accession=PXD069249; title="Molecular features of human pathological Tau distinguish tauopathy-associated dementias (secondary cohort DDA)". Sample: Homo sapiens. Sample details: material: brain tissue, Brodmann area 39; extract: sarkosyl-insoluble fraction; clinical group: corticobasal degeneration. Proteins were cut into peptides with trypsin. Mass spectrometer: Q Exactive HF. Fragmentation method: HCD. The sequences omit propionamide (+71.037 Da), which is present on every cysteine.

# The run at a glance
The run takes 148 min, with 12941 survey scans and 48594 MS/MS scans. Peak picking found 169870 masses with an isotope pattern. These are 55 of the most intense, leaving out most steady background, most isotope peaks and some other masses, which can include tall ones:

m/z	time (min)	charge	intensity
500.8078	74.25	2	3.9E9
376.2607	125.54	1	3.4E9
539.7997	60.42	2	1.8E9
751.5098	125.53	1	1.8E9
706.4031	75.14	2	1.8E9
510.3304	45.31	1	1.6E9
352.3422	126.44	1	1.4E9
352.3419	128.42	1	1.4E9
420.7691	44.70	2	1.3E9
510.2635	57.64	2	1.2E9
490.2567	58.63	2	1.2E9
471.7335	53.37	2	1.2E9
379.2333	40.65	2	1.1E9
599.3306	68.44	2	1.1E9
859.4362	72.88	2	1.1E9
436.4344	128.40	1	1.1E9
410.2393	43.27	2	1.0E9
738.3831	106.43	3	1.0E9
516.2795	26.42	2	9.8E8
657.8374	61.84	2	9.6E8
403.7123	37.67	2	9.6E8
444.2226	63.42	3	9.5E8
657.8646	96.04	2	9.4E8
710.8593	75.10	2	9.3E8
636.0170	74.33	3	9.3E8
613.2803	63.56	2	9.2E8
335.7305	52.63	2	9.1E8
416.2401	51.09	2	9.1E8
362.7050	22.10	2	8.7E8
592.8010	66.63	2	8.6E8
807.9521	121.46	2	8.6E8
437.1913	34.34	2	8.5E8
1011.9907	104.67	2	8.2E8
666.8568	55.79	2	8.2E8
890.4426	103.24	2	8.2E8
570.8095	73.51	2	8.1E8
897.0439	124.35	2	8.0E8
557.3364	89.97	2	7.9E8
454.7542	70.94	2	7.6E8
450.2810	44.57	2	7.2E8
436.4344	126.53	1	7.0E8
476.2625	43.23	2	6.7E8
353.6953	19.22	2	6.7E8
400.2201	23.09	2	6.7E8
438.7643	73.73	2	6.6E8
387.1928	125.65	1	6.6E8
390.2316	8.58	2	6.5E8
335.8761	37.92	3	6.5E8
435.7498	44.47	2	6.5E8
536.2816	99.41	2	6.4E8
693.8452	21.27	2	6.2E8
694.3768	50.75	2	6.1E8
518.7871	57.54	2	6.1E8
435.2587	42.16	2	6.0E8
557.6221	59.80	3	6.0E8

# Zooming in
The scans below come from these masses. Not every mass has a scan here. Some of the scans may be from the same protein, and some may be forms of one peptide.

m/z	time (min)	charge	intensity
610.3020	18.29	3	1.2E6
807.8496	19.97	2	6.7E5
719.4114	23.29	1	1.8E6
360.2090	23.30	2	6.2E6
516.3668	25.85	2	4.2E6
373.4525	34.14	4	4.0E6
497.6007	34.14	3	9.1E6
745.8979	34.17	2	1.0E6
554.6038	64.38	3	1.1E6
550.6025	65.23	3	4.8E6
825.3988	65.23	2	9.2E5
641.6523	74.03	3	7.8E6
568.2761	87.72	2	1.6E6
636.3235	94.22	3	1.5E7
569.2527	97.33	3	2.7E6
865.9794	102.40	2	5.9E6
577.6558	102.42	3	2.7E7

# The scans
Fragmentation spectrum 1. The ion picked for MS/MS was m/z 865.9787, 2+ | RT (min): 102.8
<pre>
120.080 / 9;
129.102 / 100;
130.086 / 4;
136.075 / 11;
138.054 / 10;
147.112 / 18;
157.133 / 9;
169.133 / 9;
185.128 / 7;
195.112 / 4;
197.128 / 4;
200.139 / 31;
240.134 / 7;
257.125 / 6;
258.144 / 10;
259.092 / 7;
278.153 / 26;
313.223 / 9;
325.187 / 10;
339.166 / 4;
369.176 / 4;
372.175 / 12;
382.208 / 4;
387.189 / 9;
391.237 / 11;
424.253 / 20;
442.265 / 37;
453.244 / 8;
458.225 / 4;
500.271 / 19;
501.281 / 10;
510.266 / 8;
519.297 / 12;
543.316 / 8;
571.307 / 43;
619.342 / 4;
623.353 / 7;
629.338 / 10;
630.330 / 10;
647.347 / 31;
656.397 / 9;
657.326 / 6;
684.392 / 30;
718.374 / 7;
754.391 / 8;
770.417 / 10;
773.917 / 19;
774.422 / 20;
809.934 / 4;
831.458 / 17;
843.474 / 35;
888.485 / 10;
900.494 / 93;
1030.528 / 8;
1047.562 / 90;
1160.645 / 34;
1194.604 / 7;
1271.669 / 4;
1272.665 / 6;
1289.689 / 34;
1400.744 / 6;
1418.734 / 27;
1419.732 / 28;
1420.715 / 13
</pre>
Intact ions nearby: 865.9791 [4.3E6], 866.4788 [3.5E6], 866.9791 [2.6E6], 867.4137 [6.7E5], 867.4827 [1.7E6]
Suggested sequence: IAKEEIFGPVQQIMK (99%)
Identified fragments:
120.08,Imm-F
129.10,y1-H2O+
130.09,y1-NH3+
147.11,y1+
157.13,a2+
169.13,int. PV-CO
185.13,b2+
197.13,int. PV
200.14,int. AK
240.13,int. KE-H2O
257.13,int. QQ
258.14,int. KE
259.09,int. EE
278.15,y2+
313.22,b3+
325.19,int. PVQ
369.18,int. KEE-H2O
372.18,int. EEI
382.21,int. GPVQ
387.19,int. KEE
391.24,y3+
424.25,b4-H2O+
442.27,b4+
453.24,int. PVQQ
458.23,int. AKEE
500.27,int. KEEI
501.28,y4-H2O+
519.30,y4+
543.32,a5+
571.31,b5+
630.33,y5-NH3+
647.35,y5+
656.40,a6+
684.39,b6+
773.92,y13++
774.42,y13++ isotope
831.46,b7+
843.47,y7+
888.49,b8+
900.49,y8+
1030.53,y9-NH3+
1047.56,y9+
1160.65,y10+
1271.67,y11-H2O+
1272.67,y11-NH3+
1289.69,y11+
1418.73,y12+
1419.73,y12+ isotope

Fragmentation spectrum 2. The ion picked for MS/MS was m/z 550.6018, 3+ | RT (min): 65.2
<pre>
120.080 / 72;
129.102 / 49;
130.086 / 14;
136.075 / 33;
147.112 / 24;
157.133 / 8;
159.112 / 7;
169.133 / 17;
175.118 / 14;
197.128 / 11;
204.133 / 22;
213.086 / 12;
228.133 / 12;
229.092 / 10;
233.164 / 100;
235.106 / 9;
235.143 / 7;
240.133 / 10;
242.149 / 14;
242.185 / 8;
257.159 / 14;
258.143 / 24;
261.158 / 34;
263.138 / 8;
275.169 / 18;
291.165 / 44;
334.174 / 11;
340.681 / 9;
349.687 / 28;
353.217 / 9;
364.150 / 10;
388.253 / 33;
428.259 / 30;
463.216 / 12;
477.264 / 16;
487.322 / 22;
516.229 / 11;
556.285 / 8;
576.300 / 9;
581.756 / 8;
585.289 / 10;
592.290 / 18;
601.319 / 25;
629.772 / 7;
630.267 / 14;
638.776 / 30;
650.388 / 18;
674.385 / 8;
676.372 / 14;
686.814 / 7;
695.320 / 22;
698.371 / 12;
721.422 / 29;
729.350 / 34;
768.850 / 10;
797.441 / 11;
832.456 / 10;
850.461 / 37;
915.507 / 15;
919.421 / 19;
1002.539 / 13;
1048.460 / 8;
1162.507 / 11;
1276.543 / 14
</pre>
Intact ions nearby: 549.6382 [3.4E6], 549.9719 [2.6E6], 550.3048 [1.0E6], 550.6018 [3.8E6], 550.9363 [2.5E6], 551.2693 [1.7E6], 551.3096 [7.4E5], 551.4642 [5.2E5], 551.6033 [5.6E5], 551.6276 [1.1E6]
Suggested sequence: IFINNEW[Trp->Kynurenin]HDSVSGK (90%)
Identified fragments:
120.08,Imm-F
129.10,y1-H2O+
130.09,y1-NH3+
147.11,y1+
204.13,y2+
228.13,int. IN
229.09,int. NN
233.16,a2+
261.16,b2+
291.17,y3+
477.26,y5+
516.23,y9-NH3++
581.76,y10++
592.29,y6+
629.77,y11-H2O++
630.27,y11-NH3++
638.78,y11++
686.81,y12-NH3++
695.32,y12++
729.35,y7+
768.85,y13++
919.42,y8+
1048.46,y9+
1162.51,y10+
1276.54,y11+

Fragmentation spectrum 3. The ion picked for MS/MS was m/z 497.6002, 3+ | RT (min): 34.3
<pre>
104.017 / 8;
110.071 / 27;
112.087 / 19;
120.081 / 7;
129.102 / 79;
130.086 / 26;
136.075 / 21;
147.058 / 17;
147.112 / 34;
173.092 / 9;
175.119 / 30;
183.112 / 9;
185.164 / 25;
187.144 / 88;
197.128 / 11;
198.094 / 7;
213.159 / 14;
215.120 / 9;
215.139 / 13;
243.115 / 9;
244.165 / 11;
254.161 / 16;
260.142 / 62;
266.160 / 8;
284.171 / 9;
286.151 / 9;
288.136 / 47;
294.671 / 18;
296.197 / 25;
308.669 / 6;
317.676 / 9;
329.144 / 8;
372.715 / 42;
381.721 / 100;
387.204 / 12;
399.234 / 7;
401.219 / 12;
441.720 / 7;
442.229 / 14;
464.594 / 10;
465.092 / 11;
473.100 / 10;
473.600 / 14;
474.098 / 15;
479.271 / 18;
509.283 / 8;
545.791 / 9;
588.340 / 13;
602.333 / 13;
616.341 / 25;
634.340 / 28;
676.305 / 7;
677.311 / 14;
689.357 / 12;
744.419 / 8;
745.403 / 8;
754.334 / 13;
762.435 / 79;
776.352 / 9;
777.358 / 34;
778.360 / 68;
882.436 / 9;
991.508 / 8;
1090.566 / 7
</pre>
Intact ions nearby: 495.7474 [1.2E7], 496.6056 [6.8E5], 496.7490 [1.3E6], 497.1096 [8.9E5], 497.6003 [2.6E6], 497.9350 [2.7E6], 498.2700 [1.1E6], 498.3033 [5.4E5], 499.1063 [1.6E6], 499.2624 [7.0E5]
Suggested sequence: ICLVNDPRPQHK (99%)
Identified fragments:
110.07,Imm-H
112.09,Imm-R-NH3
129.10,y1-H2O+
130.09,y1-NH3+
147.11,y1+
260.14,a2+
266.16,y2-H2O+
284.17,y2+
288.14,b2+
329.14,int. VND
381.72,y6++
387.20,int. CLV
401.22,b3+
442.23,int. LVND
479.27,int. PRPQ
509.28,y4+
545.79,y9++
602.33,y10++
689.36,y11++
745.40,y6-NH3+
762.44,y6+
991.51,y8+
1090.57,y9+

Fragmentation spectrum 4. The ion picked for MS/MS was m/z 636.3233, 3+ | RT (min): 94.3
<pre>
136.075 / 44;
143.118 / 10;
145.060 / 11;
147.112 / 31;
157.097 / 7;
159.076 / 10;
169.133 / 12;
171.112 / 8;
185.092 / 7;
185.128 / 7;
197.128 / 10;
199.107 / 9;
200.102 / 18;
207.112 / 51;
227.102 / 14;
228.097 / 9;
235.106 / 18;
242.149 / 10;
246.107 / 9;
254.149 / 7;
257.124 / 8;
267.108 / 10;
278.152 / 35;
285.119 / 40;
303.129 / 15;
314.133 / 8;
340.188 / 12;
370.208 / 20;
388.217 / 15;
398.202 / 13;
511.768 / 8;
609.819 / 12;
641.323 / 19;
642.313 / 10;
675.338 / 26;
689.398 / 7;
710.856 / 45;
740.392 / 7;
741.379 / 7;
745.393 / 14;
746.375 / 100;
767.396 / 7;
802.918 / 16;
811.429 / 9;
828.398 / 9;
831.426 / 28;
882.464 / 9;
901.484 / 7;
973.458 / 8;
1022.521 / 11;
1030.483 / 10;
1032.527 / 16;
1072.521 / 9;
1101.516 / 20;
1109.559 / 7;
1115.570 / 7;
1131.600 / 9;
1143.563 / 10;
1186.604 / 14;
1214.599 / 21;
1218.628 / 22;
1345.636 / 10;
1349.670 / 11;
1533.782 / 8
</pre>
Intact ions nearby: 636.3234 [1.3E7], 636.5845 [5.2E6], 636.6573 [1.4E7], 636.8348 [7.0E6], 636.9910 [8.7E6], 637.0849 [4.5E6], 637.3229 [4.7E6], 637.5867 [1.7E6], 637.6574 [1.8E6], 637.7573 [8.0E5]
Suggested sequence: SGTGIAAMSVMRPEQIMK (99%)
Identified fragments:
143.12,int. GI-CO
145.06,b2+
147.11,y1+
159.08,int. GT
171.11,int. GI
185.13,int. IA
199.11,int. PE-CO
227.10,int. PE
228.10,b3-H2O+
242.15,int. QI
246.11,b3+
278.15,y2+
285.12,b4-H2O+
303.13,b4+
398.20,b5-H2O+
609.82,y10++
675.34,y11++
710.86,y12++
745.39,y6+
746.38,y13++
802.92,y14++
831.43,y15++
901.48,y7+
1032.53,y8+
1131.60,y9+
1218.63,y10+
1349.67,y11+
Looks chimeric with: AYSPELIVHPVLDSPNAVHEVEK/4 at m/z 636.58, with b2+ 235.11, y5+ 641.32, y6+ 740.39, y7+ 811.43, y9+ 1022.52, y10+ 1109.56, y14+ 1533.78

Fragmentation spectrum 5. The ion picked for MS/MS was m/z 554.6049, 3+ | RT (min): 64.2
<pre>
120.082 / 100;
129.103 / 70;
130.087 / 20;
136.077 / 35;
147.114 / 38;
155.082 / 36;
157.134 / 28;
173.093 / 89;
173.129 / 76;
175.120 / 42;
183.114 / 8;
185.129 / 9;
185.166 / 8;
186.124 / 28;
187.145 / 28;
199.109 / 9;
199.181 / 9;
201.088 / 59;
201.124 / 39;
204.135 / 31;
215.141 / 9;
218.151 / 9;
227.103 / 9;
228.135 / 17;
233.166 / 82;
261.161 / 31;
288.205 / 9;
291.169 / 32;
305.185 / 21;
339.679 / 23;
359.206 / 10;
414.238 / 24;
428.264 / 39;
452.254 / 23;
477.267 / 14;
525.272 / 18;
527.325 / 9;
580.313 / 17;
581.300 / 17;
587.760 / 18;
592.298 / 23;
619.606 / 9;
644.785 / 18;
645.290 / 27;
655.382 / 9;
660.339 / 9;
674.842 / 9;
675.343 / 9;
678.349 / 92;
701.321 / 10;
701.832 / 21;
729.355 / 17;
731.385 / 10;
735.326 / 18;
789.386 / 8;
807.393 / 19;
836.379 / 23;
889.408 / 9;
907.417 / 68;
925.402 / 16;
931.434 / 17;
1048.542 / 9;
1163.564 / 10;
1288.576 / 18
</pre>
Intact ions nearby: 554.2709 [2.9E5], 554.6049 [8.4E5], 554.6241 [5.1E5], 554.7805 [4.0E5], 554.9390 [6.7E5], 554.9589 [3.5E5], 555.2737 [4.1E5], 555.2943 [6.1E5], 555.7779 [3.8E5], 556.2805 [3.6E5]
Relative to scan 2, this peptide measures about 12.01 Da heavier. Recurring here: that scan's b2+, y1+, y2+, y3+, y5+, y6+ and y7+. Moved by the same mass, divided by the ion's charge: that scan's y8+ to 931.43, y10++ to 587.76, y11+ to 1288.58, y11++ to 644.79, y12++ to 701.32.
Suggested sequence: IFINNEW[Oxidation]HDSVSGK (75%)
Identified fragments:
120.08,Imm-F
129.10,y1-H2O+
130.09,y1-NH3+
147.11,y1+
186.12,y2-H2O+
204.14,y2+
233.17,a2+
261.16,b2+
291.17,y3+
477.27,y5+
587.76,y10++
592.30,y6+
644.79,y11++
645.29,y11++ isotope
701.32,y12++
729.36,y7+
731.39,b6+
931.43,y8+
1288.58,y11+

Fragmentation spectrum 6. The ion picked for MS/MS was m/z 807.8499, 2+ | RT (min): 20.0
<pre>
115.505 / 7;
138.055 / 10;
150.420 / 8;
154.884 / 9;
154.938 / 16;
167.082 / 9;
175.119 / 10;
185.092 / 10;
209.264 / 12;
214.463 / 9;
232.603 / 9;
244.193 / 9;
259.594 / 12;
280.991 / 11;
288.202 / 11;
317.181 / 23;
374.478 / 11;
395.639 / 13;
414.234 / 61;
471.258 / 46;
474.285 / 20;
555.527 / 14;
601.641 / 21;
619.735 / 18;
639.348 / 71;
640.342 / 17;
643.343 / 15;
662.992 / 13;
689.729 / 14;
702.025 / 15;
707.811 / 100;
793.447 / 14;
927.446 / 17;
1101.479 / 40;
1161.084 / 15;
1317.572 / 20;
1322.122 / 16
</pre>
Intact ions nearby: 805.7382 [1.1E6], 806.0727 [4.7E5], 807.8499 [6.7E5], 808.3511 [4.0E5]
Suggested sequence: EAPSECNCPAGPP[Oxidation]GK (75%)
Identified fragments:
167.08,int. PS-H2O
185.09,int. PS
317.18,y3+
414.23,y4+
471.26,y5+
639.35,y7+
707.81,y13++
927.45,y9+
1101.48,y10+
1317.57,y12+

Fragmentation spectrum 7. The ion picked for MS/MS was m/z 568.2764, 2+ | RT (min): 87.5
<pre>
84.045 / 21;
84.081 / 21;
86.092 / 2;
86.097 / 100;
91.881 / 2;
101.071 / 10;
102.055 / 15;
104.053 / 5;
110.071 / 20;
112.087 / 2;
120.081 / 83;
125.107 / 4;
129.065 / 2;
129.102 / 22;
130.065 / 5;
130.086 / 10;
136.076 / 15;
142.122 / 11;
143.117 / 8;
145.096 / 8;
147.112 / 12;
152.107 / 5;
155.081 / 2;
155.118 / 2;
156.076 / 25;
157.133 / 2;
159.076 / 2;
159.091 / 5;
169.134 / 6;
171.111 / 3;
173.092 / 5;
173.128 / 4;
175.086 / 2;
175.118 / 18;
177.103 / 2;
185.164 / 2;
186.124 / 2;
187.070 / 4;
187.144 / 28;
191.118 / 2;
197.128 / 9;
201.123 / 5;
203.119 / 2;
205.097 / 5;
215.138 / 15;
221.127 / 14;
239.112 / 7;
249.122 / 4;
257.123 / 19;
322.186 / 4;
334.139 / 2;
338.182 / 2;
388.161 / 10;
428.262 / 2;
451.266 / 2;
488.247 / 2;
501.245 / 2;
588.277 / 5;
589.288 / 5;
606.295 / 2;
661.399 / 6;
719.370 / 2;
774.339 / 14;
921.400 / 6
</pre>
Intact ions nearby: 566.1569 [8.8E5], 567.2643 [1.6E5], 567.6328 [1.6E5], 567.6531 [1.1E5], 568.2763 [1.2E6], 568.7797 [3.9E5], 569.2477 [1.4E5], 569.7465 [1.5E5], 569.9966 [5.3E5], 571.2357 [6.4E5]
Suggested sequence: LTFGESLMTH (99%)
Identified fragments:
84.05,Imm-E-H2O
86.10,Imm-L/I
102.06,Imm-E
104.05,Imm-M
110.07,Imm-H
120.08,Imm-F
156.08,y1+
159.08,int. GE-CO
173.13,int. SL-CO
177.10,int. FG-CO
187.07,int. GE
187.14,a2+
197.13,b2-H2O+
201.12,int. SL
205.10,int. FG
215.14,b2+
221.13,int. TF-CO
239.11,y2-H2O+
249.12,int. TF
257.12,y2+
334.14,int. FGE
388.16,y3+
501.25,y4+
588.28,y5+
774.34,y7+
921.40,y8+

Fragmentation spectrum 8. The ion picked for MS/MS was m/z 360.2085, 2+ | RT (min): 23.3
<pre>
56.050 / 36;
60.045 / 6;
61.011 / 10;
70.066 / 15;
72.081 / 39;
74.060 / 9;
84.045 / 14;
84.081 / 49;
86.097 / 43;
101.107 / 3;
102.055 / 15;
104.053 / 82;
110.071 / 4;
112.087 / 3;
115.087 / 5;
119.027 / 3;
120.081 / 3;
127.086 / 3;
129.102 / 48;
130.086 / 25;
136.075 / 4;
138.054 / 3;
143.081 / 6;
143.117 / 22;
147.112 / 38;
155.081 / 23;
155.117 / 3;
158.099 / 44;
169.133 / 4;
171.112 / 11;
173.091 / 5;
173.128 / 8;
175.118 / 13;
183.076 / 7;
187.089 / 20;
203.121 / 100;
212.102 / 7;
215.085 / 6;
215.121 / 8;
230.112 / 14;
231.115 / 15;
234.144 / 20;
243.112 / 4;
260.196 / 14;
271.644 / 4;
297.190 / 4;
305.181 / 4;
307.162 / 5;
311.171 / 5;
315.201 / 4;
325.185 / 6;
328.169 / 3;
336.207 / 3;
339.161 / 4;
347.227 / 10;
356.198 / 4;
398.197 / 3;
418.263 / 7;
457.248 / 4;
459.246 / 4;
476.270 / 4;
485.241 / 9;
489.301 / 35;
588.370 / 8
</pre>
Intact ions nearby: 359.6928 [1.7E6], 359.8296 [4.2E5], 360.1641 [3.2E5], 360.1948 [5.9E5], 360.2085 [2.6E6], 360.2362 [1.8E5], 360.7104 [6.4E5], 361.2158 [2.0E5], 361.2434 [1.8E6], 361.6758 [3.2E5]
Suggested sequence: MVAASIK (99%)
Identified fragments:
60.05,Imm-S
72.08,Imm-V
84.08,Imm-K-NH3
86.10,Imm-L/I
101.11,Imm-K
104.05,Imm-M
115.09,int. AA-CO
129.10,y1-H2O+
130.09,y1-NH3+
143.08,int. AA
143.12,int. VA-CO
147.11,y1+
171.11,int. VA
203.12,a2+
212.10,int. AAS-H2O
230.11,int. AAS
231.12,b2+
260.20,y2+
347.23,y3+
418.26,y4+
489.30,y5+
588.37,y6+

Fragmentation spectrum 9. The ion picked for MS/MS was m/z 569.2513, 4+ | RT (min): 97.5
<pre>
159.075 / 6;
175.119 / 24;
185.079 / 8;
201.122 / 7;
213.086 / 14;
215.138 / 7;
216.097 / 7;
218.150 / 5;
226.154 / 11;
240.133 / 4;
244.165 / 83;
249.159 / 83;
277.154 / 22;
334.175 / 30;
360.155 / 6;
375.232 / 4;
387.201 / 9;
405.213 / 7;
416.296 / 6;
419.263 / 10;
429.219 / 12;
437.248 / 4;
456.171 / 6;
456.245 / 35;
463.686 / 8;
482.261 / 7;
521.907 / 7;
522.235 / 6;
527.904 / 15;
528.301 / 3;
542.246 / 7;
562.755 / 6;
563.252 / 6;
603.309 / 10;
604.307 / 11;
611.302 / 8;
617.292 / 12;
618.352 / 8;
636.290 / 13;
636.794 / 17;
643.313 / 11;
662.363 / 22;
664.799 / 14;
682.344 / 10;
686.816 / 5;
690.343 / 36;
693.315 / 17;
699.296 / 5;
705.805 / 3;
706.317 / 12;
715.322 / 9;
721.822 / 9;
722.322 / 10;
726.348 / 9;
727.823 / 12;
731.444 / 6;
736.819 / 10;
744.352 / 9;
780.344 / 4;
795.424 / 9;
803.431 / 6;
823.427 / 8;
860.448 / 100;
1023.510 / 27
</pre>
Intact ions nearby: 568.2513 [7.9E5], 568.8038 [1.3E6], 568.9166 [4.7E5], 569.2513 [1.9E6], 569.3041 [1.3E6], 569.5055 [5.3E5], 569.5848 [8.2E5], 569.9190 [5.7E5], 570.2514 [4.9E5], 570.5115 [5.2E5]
Suggested sequence: AVSTDPPHHDHHDEFCLM[Oxidation]P via the M+2 peak (20%) / SGAGYSYGSGVPGEMGSGHGAGCR via the M+2 peak (10%)
Identified fragments for the leading candidate:
240.13,b3-H2O+

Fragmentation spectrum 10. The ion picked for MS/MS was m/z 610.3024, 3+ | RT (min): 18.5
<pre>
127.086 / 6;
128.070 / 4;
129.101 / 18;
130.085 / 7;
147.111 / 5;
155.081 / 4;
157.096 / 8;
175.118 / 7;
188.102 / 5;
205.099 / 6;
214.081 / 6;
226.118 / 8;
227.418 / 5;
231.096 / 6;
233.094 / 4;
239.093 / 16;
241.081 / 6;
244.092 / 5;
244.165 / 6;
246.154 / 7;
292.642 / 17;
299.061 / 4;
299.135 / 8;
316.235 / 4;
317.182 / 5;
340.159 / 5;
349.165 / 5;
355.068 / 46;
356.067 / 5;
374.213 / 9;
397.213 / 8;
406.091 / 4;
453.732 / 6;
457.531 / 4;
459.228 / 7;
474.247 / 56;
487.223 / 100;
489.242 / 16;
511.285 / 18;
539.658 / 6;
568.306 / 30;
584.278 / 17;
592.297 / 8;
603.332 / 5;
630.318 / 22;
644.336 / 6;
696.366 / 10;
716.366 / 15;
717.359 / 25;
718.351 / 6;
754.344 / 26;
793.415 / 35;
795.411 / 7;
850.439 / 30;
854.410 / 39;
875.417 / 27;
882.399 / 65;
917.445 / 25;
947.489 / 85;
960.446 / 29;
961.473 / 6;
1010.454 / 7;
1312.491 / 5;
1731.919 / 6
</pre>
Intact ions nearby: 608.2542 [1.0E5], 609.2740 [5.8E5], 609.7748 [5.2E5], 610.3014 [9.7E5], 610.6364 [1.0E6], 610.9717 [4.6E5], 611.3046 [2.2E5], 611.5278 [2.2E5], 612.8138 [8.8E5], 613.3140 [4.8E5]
Suggested sequence: RGESGPP[Oxidation]GQPGPQGPP[Oxidation]GPK (65%)
Identified fragments:
127.09,int. GP-CO
129.10,y1-H2O+
130.09,y1-NH3+
147.11,y1+
155.08,int. GP
226.12,int. QP
244.17,y2+
292.64,b6++
299.14,int. P[Oxidation]GQ
340.16,b7-H2O++
349.17,b7++
397.21,y8++
459.23,a5+
474.25,y10++
487.22,b5+
511.29,y5+
568.31,y6+
584.28,b6+
696.37,y7+
754.34,b8+
793.42,y8+
850.44,y9+
854.41,a9+
882.40,b9+
947.49,y10+

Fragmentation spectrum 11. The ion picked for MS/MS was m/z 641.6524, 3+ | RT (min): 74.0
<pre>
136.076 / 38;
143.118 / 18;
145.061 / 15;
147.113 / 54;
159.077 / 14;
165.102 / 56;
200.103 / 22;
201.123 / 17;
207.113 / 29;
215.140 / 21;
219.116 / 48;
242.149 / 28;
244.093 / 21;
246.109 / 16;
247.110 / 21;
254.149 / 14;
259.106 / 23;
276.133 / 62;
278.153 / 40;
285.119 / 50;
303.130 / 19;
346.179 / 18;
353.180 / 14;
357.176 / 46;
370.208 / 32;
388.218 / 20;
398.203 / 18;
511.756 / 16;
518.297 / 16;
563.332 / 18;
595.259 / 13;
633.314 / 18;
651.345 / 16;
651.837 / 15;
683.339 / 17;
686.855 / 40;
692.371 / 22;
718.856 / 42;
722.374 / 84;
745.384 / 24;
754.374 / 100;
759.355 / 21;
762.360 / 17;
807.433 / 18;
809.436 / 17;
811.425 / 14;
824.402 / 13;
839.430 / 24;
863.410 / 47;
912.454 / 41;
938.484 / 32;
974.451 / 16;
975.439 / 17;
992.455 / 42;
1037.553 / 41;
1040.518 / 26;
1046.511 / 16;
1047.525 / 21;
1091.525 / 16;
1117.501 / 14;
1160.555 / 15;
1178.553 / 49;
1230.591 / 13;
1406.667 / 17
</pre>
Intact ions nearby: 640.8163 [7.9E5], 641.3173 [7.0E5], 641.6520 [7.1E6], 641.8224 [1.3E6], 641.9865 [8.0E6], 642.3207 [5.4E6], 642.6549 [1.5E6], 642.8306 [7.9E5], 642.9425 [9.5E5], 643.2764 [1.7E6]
Suggested sequence: not identified

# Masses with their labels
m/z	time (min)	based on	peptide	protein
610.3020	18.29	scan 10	RGESGPP[Oxidation]GQPGPQGPP[Oxidation]GPK (uncertain)	COL25A1, if the peptide is right
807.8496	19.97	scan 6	EAPSECNCPAGPP[Oxidation]GK (uncertain)	COL25A1, if the peptide is right
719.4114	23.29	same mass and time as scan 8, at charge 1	MVAASIK	BLMH
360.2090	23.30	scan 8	MVAASIK	BLMH
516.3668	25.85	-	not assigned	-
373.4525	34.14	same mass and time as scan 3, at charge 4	ICLVNDPRPQHK	BLMH
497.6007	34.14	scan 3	ICLVNDPRPQHK	BLMH
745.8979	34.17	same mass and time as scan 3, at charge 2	ICLVNDPRPQHK	BLMH
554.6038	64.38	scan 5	IFINNEW[Oxidation]HDSVSGK (uncertain)	ALDH1A1, if the peptide is right
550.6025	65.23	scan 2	IFINNEW[Trp->Kynurenin]HDSVSGK	ALDH1A1
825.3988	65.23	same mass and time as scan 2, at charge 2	IFINNEW[Trp->Kynurenin]HDSVSGK	ALDH1A1
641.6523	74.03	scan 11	not assigned	-
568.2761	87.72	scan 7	LTFGESLMTH	BLMH
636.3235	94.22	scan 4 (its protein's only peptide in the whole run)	SGTGIAAMSVMRPEQIMK	ATP6V0C (rests on one peptide)
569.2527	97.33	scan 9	AVSTDPPHHDHHDEFCLM[Oxidation]P via the M+2 peak (only a guess)	-
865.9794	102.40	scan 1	IAKEEIFGPVQQIMK	ALDH1A1
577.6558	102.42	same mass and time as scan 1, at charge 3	IAKEEIFGPVQQIMK	ALDH1A1

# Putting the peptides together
- Scans 1 and 2: 2 peptides of Aldehyde dehydrogenase 1A1 (ALDH1A1, P00352). These scans cover residues 23-36 and 396-410 of its 501 residues. Scan 5 may belong here too.
- Scans 3, 7 and 8: 3 peptides of Bleomycin hydrolase (BLMH, Q13867). These scans cover residues 268-279, 311-317 and 363-372 of its 455 residues.